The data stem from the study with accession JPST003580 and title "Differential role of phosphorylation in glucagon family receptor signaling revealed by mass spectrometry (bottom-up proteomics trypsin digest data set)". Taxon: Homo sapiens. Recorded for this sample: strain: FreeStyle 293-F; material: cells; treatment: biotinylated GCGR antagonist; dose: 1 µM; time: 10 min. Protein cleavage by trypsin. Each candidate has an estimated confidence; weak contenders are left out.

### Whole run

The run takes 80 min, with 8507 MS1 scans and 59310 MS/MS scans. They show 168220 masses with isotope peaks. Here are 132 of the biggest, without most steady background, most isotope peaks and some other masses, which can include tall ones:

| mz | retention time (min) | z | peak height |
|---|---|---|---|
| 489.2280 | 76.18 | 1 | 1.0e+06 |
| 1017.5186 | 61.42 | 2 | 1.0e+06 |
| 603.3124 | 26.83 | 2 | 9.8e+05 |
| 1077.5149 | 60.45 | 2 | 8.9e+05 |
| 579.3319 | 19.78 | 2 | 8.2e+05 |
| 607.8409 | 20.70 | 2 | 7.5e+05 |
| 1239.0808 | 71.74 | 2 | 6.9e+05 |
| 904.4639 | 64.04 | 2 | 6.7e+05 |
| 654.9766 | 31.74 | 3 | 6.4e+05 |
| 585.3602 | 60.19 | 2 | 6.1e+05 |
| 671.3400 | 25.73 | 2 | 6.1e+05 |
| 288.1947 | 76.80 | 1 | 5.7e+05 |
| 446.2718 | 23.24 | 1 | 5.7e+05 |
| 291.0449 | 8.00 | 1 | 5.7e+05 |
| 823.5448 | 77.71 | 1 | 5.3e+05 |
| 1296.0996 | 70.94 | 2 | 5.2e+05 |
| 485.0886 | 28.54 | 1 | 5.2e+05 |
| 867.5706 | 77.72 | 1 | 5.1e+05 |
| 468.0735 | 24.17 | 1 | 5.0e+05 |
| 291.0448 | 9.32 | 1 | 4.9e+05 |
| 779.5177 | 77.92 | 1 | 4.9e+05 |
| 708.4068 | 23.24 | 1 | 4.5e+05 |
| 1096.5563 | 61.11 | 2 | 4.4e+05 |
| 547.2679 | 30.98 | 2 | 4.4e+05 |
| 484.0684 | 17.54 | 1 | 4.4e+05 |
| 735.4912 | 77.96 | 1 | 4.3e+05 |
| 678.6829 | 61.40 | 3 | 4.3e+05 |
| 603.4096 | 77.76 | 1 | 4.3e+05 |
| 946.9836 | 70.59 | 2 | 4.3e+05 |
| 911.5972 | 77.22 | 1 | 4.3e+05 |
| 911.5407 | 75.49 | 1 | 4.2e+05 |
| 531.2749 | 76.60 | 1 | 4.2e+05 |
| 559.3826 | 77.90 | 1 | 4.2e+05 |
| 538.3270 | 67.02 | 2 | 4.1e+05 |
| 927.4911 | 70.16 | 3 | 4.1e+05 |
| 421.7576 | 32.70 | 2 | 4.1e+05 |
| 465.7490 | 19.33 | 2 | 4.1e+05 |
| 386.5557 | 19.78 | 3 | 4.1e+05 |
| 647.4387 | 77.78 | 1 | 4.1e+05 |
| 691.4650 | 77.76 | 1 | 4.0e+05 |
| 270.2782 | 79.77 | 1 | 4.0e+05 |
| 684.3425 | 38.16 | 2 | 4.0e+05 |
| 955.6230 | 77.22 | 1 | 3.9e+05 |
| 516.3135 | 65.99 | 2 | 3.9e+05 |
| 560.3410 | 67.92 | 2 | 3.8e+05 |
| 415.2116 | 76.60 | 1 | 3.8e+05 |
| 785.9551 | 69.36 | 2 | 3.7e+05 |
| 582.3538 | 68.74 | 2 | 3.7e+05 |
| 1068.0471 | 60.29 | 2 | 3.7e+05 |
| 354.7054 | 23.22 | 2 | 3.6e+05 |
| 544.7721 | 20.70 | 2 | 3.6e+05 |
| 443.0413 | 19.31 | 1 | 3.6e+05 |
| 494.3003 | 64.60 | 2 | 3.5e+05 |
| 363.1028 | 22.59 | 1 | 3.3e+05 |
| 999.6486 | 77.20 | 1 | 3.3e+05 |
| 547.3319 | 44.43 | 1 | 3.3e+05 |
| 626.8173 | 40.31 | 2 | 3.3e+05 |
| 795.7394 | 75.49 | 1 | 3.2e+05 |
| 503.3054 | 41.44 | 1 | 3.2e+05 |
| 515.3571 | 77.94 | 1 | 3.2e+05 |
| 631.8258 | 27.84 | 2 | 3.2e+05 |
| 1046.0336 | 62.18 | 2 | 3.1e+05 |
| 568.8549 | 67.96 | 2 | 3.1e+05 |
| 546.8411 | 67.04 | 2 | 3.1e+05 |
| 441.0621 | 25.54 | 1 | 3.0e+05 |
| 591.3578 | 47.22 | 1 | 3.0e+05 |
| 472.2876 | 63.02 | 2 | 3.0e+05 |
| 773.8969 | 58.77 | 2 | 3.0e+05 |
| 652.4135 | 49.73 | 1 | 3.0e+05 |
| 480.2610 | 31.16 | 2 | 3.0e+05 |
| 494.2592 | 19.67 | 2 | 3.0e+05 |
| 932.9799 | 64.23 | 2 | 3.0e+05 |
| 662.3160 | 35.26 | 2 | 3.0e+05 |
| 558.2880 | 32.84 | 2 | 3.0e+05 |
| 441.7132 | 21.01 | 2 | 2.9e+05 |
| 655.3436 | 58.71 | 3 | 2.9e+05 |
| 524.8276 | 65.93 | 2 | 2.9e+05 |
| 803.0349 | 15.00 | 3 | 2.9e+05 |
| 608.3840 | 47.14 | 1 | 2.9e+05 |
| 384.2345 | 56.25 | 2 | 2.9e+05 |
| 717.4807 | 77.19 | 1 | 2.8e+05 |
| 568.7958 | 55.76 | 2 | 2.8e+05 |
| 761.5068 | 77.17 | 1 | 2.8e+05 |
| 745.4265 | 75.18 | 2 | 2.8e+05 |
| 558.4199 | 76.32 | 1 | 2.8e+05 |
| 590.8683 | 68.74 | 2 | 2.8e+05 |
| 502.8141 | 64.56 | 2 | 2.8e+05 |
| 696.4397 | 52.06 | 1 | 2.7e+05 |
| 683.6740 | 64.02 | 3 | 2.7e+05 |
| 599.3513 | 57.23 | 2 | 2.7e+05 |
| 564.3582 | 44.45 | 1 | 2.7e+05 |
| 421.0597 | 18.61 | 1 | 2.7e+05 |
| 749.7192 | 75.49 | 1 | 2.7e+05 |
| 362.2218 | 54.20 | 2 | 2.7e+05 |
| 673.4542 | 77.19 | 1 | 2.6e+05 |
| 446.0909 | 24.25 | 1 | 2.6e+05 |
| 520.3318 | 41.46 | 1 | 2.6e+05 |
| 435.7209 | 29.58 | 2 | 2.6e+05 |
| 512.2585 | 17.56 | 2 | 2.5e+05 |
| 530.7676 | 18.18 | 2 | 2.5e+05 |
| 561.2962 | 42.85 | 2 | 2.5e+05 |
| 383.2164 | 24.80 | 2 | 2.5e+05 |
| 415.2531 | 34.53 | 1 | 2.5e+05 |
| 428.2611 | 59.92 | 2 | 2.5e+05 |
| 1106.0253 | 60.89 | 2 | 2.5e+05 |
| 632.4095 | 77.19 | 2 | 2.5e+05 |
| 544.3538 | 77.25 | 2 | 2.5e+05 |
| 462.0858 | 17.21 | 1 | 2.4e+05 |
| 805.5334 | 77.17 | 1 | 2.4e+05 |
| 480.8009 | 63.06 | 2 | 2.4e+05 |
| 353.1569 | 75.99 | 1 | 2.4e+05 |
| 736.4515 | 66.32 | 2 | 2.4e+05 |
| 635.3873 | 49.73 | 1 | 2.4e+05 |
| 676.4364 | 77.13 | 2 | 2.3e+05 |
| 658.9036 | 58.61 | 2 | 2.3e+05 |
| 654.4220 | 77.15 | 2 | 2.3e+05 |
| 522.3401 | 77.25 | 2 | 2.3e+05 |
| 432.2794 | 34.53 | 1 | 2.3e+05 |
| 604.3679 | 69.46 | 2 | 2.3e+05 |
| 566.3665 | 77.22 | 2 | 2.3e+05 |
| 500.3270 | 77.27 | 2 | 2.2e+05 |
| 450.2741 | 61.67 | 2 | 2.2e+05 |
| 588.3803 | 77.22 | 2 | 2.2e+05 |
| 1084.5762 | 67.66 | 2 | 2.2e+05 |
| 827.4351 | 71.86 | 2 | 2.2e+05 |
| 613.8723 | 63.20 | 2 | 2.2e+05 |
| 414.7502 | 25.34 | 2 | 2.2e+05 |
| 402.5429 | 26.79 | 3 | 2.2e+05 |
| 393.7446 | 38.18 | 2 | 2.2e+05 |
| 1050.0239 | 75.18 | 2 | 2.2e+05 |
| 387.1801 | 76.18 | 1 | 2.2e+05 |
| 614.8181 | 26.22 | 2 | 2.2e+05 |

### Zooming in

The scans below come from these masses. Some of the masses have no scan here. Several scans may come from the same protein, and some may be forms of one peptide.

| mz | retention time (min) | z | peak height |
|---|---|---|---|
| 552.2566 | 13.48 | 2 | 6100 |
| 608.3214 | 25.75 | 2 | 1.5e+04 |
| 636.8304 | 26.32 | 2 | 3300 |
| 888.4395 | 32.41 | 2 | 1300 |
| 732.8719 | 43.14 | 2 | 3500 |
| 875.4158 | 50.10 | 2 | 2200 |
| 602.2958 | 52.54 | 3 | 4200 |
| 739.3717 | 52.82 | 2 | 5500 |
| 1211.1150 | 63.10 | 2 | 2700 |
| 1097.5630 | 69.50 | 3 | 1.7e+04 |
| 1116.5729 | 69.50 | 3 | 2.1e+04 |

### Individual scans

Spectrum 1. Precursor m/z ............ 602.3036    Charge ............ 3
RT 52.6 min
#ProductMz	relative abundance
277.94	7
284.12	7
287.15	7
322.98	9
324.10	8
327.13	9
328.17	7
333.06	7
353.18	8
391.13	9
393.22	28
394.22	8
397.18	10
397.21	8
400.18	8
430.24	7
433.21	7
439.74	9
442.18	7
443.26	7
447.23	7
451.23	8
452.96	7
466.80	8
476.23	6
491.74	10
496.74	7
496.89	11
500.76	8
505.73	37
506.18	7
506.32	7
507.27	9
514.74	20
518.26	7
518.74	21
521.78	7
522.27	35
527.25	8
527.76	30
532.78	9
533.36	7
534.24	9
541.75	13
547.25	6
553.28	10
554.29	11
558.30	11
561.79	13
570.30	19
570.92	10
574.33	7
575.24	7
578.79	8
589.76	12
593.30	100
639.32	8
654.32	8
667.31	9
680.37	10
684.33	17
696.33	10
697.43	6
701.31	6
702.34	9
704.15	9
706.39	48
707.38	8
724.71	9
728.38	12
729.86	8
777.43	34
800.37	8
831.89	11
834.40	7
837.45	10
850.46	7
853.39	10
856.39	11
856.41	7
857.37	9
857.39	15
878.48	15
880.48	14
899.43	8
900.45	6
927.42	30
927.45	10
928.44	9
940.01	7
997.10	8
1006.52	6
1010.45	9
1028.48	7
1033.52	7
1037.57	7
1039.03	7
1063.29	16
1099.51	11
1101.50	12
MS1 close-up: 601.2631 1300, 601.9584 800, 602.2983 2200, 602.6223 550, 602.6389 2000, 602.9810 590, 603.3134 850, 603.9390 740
Putative peptide: [+57.0215]-NRLENDGATALAEAFR
Certainty: 65%
Protein: Ran GTPase-activating protein 1 (RANGAP1, P46060), if the peptide is right
Labelled peaks:
y3: 393.22
y4: 522.27
y5: 593.30
y6: 706.39
y7: 777.43
y8: 878.48
y8²⁺: 439.74
y10: 1006.52
b2: 328.17
b4: 570.30
b5: 684.33
b6²⁺: 400.18
b7: 856.39
b8: 927.42
b9: 1028.48
b9²⁺: 514.74
b10: 1099.51
b4-NH3: 553.28
b5-NH3: 667.31
b9-H2O: 1010.45
b9-H2O²⁺: 505.73
b10-NH3²⁺: 541.75
a8: 899.43

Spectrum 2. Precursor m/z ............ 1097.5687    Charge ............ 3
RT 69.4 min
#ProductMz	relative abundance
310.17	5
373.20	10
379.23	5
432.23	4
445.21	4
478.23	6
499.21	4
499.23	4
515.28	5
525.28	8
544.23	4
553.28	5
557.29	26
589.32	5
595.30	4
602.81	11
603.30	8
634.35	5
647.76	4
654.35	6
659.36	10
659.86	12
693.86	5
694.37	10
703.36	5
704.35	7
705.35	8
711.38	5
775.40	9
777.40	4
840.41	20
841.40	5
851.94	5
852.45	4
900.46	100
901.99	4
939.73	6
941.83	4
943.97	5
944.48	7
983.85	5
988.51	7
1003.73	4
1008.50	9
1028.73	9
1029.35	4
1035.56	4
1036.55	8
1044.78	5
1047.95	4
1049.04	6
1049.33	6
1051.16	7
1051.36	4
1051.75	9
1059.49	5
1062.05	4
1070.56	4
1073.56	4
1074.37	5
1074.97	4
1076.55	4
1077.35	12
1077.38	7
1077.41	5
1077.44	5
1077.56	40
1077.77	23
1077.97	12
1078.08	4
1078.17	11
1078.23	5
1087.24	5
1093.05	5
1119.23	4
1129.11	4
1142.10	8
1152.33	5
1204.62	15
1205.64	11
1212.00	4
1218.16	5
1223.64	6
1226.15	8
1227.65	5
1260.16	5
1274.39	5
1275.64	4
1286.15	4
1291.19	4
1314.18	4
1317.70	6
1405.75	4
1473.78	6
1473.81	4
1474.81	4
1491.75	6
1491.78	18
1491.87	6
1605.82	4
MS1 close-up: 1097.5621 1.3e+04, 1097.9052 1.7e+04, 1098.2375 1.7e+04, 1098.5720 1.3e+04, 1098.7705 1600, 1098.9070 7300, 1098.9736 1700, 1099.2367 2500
Putative peptide: ILDPNTGEPAPVLSSPPPADVSTFLAFPSPEK
Certainty: 99%
Protein: Ran GTPase-activating protein 1 (RANGAP1, P46060)
Labelled peaks:
y3: 373.20
y5: 557.29
y6: 704.35
y7: 775.40
y9: 1035.56
y11: 1223.64
y15: 1605.82
y16²⁺: 851.94
y17²⁺: 900.46
y18²⁺: 943.97
y22²⁺: 1142.10
y24²⁺: 1226.15
b6: 654.35
b7: 711.38
b8: 840.41
b10: 1008.50
b12: 1204.62
b13: 1317.70
b15: 1491.78
y11-H2O: 1205.64
y11-H2O²⁺: 603.30
y14-NH3: 1491.75
b15-H2O: 1473.78
internal PPPAD: 478.23
internal PNTGE: 499.21
y18²⁺ M+1: 944.48

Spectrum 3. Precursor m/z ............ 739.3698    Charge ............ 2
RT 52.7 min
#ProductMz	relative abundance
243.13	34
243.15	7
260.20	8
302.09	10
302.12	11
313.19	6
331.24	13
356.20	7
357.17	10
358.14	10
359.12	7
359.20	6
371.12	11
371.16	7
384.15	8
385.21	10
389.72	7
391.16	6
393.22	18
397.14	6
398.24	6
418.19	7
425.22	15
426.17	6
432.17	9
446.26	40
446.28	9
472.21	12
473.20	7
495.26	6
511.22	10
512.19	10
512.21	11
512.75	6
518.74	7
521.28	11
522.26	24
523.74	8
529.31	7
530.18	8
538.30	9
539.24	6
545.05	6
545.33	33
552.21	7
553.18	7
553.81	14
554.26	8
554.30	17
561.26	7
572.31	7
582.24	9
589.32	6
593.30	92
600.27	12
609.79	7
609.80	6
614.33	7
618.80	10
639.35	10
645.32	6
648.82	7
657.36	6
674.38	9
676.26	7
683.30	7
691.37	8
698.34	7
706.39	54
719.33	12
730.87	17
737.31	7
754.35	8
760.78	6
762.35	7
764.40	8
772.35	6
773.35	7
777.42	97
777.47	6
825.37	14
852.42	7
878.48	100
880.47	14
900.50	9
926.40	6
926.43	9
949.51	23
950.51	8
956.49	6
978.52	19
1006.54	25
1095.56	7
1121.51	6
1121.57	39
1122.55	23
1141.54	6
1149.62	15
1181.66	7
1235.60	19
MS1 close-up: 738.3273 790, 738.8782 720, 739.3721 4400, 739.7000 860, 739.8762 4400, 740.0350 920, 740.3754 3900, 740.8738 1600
Putative peptide: LENDGATALAEAFR
Certainty: 99%
Protein: Ran GTPase-activating protein 1 (RANGAP1, P46060)
Labelled peaks:
y3: 393.22
y4: 522.26
y5: 593.30
y6: 706.39
y7: 777.42
y8: 878.48
y9: 949.51
y10: 1006.54
y11: 1121.57
y12: 1235.60
b2: 243.13
b3: 357.17
b4: 472.21
b6: 600.27
b8: 772.35
b10: 956.49
y10-NH3²⁺: 495.26
y12-NH3²⁺: 609.79
b5-H2O: 511.22
b5-NH3: 512.19
b6-H2O: 582.24
b7-H2O: 683.30
b8-H2O: 754.35
precursor-NH3²⁺: 730.87
internal NDGA: 358.14
internal END: 359.12
internal ALAE: 385.21

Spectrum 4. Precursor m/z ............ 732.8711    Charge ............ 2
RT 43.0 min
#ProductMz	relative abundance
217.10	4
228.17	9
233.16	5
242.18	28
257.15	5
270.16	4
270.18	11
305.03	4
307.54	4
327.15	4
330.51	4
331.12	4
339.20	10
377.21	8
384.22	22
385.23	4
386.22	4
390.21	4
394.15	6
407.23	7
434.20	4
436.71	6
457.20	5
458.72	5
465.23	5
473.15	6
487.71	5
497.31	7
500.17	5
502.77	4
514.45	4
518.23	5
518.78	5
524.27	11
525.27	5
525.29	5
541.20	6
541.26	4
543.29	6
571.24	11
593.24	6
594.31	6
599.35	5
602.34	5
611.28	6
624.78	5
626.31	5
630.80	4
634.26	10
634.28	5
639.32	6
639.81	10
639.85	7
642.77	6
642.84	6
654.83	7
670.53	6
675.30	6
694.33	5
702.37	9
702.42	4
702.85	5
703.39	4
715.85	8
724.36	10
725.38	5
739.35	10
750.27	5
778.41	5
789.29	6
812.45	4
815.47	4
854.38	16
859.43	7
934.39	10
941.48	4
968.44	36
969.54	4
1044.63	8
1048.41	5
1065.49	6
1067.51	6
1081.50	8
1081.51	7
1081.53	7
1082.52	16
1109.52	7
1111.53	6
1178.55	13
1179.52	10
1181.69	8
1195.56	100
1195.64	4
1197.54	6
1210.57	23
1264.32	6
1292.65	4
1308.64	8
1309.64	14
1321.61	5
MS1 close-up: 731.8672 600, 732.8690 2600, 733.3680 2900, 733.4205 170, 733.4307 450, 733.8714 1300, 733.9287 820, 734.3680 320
Putative peptide: [+57.0215]-VINLNDNTFTEK
Certainty: 85%
Protein: Ran GTPase-activating protein 1 (RANGAP1, P46060)
Labelled peaks:
y3: 377.21
y4: 524.27
y6: 739.35
y7: 854.38
y8: 968.44
y9: 1081.51
y9²⁺: 541.26
y10: 1195.56
y11: 1308.64
y11²⁺: 654.83
b2: 270.18
b3: 384.22
b4: 497.31
b8: 941.48
y10-NH3: 1178.55
a2: 242.18
precursor-NH3²⁺: 724.36

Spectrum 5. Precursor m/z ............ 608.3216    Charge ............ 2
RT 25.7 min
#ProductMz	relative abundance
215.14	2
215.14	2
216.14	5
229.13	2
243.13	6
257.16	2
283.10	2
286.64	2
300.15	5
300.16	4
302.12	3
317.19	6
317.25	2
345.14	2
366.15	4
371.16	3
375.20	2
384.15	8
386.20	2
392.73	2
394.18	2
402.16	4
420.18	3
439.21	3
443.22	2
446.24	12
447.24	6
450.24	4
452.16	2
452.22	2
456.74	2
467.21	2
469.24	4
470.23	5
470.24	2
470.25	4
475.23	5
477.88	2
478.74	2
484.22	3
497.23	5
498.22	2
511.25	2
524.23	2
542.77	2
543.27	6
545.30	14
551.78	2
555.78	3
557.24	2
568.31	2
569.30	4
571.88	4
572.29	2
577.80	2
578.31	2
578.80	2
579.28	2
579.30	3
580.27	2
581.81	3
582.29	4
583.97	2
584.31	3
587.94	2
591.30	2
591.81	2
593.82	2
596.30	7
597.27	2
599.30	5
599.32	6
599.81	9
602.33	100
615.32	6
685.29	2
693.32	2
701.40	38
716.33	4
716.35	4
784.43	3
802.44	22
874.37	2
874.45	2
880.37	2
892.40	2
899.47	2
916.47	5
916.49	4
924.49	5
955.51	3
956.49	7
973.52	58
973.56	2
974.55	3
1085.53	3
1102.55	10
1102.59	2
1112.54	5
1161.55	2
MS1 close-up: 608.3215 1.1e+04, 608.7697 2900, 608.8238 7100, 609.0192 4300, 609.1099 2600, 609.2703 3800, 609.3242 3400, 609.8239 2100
Putative peptide: LEGNTVGVEAAR
Certainty: 99%
Protein: Ran GTPase-activating protein 1 (RANGAP1, P46060)
Labelled peaks:
y3: 317.19
y4: 446.24
y5: 545.30
y6: 602.33
y7: 701.40
y8: 802.44
y9: 916.49
y10: 973.52
y11: 1102.55
y11²⁺: 551.78
b2: 243.13
y2-NH3: 229.13
y6-H2O: 584.31
y8-H2O: 784.43
y9-NH3: 899.47
y10-NH3: 956.49
y10-NH3²⁺: 478.74
y11-NH3: 1085.53
y11-H2O²⁺: 542.77
b5-H2O: 497.23
b5-NH3: 498.22
b6-H2O: 596.30
a2: 215.14
precursor-H2O²⁺: 599.32
precursor-NH3²⁺: 599.81
internal EGNT: 402.16

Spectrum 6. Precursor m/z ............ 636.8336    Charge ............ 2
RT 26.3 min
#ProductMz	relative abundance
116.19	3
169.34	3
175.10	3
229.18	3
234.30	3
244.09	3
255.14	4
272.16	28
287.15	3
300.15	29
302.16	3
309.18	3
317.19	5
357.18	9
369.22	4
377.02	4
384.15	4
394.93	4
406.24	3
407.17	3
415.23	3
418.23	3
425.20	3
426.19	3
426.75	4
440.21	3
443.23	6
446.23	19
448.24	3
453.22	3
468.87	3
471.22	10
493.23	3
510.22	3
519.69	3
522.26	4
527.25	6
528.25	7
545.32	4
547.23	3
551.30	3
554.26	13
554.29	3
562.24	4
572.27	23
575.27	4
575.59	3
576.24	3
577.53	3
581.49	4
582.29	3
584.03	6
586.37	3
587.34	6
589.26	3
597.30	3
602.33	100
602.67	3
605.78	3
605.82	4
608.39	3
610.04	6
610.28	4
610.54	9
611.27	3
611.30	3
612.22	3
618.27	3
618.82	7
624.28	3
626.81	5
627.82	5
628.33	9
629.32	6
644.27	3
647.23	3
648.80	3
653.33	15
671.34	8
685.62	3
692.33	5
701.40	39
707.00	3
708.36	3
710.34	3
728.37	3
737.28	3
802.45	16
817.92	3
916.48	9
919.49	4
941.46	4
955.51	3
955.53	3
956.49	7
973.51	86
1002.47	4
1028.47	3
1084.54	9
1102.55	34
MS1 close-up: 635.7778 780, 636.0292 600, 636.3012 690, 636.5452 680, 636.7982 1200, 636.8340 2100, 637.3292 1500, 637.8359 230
Relative to scan 5, this peptide measures about 57.02 Da heavier. Shared peaks include scan 5's y3, y4, y6, y7, y8, y9, y10 and y11. Shifted by that mass: scan 5's b2 to 300.15.
Putative peptide: [+57.0215]-LEGNTVGVEAAR
Certainty: 85%
Protein: Ran GTPase-activating protein 1 (RANGAP1, P46060)
Labelled peaks:
y3: 317.19
y4: 446.23
y6: 602.33
y7: 701.40
y8: 802.45
y9: 916.48
y10: 973.51
y11: 1102.55
b2: 300.15
b3: 357.18
b4: 471.22
b5: 572.27
b6: 671.34
y10-H2O: 955.51
y11-H2O: 1084.54
b5-H2O: 554.26
b6-H2O: 653.33
b7-H2O: 710.34
a2: 272.16
a4: 443.23
precursor-H2O²⁺: 627.82
precursor-NH3²⁺: 628.33

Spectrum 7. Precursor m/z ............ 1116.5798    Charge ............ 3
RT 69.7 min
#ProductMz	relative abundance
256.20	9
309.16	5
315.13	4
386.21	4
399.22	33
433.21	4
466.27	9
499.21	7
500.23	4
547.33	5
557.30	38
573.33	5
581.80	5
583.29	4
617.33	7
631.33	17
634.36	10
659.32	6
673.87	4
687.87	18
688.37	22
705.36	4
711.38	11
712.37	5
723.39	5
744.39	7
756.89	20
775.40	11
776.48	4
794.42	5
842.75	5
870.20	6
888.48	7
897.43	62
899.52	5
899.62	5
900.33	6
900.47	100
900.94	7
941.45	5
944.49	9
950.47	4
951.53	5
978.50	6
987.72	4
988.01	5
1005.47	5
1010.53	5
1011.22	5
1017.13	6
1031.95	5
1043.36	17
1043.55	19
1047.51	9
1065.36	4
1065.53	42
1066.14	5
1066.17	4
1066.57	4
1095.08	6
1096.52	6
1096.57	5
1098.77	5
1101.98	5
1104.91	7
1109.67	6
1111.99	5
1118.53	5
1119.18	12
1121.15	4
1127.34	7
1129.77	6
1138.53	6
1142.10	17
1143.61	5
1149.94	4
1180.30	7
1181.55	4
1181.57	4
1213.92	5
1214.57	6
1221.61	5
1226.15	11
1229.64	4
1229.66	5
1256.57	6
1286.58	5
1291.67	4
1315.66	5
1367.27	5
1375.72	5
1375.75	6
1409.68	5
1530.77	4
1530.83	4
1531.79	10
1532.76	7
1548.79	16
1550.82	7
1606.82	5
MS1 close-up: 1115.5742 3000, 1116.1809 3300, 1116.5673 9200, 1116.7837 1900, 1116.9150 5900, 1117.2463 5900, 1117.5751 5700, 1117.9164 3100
Putative peptide: [+57.0215]-ILDPNTGEPAPVLSSPPPADVSTFLAFPSPEK
Certainty: 35%
Protein: Ran GTPase-activating protein 1 (RANGAP1, P46060), if the peptide is right
Labelled peaks:
y5: 557.30
y7: 775.40
y8: 888.48
y17²⁺: 900.47
y22²⁺: 1142.10
y24²⁺: 1226.15
y30²⁺: 1532.76
b3: 399.22
b6: 711.38
b8: 897.43
b10: 1065.53
b15: 1548.79
y19-H2O²⁺: 978.50
b10-H2O: 1047.51
b15-H2O: 1530.77
b15-NH3: 1531.79
a2: 256.20

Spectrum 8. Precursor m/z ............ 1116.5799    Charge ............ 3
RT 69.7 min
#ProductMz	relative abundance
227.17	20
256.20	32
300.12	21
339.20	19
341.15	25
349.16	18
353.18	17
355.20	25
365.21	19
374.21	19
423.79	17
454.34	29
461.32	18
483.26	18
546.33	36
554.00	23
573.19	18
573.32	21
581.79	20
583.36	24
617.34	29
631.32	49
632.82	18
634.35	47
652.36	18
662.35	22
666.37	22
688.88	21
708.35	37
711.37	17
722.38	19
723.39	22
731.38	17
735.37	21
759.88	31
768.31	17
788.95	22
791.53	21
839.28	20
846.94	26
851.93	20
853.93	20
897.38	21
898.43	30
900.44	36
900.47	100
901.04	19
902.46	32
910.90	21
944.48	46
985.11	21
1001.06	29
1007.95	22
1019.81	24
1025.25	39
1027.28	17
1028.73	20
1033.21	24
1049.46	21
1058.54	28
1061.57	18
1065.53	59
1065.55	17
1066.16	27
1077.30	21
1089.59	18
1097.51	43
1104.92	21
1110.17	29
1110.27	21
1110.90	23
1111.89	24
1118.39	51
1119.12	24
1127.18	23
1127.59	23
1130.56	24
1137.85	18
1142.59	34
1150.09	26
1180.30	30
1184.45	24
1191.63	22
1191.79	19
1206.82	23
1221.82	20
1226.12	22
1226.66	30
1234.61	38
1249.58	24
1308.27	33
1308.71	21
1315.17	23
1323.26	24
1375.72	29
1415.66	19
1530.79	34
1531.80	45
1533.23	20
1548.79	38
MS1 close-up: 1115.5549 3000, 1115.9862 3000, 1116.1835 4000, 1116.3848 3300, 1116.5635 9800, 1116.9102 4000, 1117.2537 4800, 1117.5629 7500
Putative peptide: [+57.0215]-ILDPNTGEPAPVLSSPPPADVSTFLAFPSPEK
Certainty: 20%
Competing matches: ILD[+57.0215]PNTGEPAPVLSSPPPADVSTFLAFPSPEK - 5%
Protein: Ran GTPase-activating protein 1 (RANGAP1, P46060), if the peptide is right
Labelled peaks, assuming the first:
y16²⁺: 851.93
y17²⁺: 900.47
y24²⁺: 1226.12
b6: 711.37
b10: 1065.53
b15: 1548.79
y3-H2O: 355.20
b15-H2O: 1530.79
a2: 256.20
precursor-NH3³⁺: 1110.90
b15-H2O M+1: 1531.80

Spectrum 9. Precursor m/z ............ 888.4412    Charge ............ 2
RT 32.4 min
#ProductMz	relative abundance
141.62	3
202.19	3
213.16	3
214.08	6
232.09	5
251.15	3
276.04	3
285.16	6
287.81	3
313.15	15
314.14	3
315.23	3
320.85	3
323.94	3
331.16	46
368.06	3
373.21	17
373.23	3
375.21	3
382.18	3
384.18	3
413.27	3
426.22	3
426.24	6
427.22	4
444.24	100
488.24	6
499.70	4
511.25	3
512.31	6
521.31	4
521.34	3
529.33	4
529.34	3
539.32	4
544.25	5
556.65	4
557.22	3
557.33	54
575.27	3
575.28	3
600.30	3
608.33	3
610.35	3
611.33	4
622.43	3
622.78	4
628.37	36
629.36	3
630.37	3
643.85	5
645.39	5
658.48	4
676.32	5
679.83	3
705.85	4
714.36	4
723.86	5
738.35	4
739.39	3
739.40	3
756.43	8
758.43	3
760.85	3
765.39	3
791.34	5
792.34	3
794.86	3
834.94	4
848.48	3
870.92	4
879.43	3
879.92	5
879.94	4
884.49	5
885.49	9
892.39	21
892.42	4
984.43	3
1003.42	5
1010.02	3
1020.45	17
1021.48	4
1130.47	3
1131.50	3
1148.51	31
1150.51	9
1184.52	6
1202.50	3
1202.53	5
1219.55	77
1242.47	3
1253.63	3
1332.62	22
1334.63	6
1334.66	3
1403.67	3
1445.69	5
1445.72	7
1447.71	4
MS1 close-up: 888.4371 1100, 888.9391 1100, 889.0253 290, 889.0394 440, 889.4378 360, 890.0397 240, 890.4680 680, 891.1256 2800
Putative peptide: [+57.0215]-SSVLIAQQTDTSDPEK
Certainty: 70%
Protein: Ran GTPase-activating protein 1 (RANGAP1, P46060), if the peptide is right
Labelled peaks:
y3: 373.21
y4: 488.24
y5: 575.27
y6: 676.32
y7: 791.34
y8: 892.39
y9: 1020.45
y10: 1148.51
y11: 1219.55
y12: 1332.62
y13: 1445.72
b2: 232.09
b3: 331.16
b4: 444.24
b5: 557.33
b6: 628.37
b7: 756.43
b8: 884.49
b13: 1403.67
y9-NH3: 1003.42
y10-NH3: 1131.50
y11-NH3: 1202.50
y13-H2O²⁺: 714.36
b2-H2O: 214.08
b3-H2O: 313.15
b4-H2O: 426.24
b5-H2O: 539.32
b6-H2O: 610.35
b7-NH3: 739.40
precursor-H2O²⁺: 879.43
precursor-NH3²⁺: 879.92
internal SVLI: 413.27

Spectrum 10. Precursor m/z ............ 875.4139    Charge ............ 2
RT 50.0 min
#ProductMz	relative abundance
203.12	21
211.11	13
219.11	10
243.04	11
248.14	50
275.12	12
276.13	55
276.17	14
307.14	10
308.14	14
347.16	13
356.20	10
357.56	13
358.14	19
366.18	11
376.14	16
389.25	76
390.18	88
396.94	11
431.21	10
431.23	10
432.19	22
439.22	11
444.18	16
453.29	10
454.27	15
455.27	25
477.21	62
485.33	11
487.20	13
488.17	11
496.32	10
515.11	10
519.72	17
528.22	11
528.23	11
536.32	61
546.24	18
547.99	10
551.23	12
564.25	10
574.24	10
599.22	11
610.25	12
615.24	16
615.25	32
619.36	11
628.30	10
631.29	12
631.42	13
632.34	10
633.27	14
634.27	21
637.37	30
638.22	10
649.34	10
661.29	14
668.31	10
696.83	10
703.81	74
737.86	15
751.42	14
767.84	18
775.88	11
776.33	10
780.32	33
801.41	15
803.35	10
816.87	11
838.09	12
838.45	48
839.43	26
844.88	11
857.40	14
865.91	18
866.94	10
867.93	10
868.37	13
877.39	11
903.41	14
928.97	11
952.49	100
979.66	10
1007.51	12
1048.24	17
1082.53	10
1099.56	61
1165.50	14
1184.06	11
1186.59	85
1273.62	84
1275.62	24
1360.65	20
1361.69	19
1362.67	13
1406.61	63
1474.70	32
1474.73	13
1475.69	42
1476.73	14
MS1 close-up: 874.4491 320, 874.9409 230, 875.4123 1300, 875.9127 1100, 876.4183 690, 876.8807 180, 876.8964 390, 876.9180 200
Putative peptide: [+57.0215]-AFNSSSFNSNTFLTR
Certainty: 70%
Protein: Ran GTPase-activating protein 1 (RANGAP1, P46060), if the peptide is right
Labelled peaks:
y2: 276.17
y3: 389.25
y4: 536.32
y5: 637.37
y6: 751.42
y7: 838.45
y8: 952.49
y9: 1099.56
y10: 1186.59
y11: 1273.62
y12: 1360.65
y13: 1474.70
y13²⁺: 737.86
b2: 276.13
b3: 390.18
b4: 477.21
b5: 564.25
y5-H2O: 619.36
y9-NH3: 1082.53
y11-H2O²⁺: 628.30
b5-H2O: 546.24
b6-H2O: 633.27
b7-H2O: 780.32
a2: 248.14
y13 M+1: 1475.69

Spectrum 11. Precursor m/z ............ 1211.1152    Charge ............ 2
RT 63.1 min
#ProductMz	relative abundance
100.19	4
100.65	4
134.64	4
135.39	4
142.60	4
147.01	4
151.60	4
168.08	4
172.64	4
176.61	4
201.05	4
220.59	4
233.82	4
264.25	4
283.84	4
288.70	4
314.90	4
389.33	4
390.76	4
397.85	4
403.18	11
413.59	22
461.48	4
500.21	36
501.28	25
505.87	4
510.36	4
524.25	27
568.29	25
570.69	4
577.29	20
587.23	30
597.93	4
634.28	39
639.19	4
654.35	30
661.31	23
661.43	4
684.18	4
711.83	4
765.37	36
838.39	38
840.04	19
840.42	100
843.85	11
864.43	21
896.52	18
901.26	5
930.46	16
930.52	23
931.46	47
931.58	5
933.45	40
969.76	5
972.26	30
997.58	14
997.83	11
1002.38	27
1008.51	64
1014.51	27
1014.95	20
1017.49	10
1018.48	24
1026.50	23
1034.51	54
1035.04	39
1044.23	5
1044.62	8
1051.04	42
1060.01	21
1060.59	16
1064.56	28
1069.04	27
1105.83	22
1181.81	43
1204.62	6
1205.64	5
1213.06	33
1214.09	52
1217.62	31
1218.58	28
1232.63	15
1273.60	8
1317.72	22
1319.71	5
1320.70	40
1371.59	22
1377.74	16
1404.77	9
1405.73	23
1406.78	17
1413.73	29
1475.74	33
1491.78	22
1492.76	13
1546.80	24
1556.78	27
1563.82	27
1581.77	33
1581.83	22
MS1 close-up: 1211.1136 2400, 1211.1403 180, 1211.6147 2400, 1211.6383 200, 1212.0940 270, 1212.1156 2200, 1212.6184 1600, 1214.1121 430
Compared with scan 2, the neutral mass is about 869.47 Da lighter. The peaks in common include scan 2's b6, b8, b10, b12, b13 and b15.
Putative peptide: ILDPNTGEPAPVLSSPPPADVSTF
Certainty: 90%
Protein: Ran GTPase-activating protein 1 (RANGAP1, P46060)
Labelled peaks:
y9: 930.46
y10: 1017.49
y12: 1217.62
y14: 1413.73
y16: 1581.83
b6: 654.35
b8: 840.42
b10: 1008.51
b12: 1204.62
b13: 1317.72
b15: 1491.78
y16-H2O: 1563.82

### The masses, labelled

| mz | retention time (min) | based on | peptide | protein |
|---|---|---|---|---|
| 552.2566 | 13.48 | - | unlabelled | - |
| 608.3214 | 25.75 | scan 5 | LEGNTVGVEAAR | RANGAP1 |
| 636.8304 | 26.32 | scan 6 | [+57.0215]-LEGNTVGVEAAR | RANGAP1 |
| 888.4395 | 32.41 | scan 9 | [+57.0215]-SSVLIAQQTDTSDPEK (uncertain) | RANGAP1, if the peptide is right |
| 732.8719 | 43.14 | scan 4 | [+57.0215]-VINLNDNTFTEK | RANGAP1 |
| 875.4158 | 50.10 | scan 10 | [+57.0215]-AFNSSSFNSNTFLTR (uncertain) | RANGAP1, if the peptide is right |
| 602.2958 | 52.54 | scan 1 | [+57.0215]-NRLENDGATALAEAFR (uncertain) | RANGAP1, if the peptide is right |
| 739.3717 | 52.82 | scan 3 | LENDGATALAEAFR | RANGAP1 |
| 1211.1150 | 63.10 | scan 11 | ILDPNTGEPAPVLSSPPPADVSTF | RANGAP1 |
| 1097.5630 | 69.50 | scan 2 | ILDPNTGEPAPVLSSPPPADVSTFLAFPSPEK | RANGAP1 |
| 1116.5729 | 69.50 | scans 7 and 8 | [+57.0215]-ILDPNTGEPAPVLSSPPPADVSTFLAFPSPEK (only a guess) | RANGAP1, if the peptide is right |

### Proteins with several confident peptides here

- Scans 2, 3, 4, 5, 6 and 11: 5 peptides of Ran GTPase-activating protein 1 (RANGAP1, P46060). These scans cover residues 56-67, 192-205, 240-251 and 414-445 of its 587 residues. Scans 1, 7, 8, 9 and 10 may belong here too.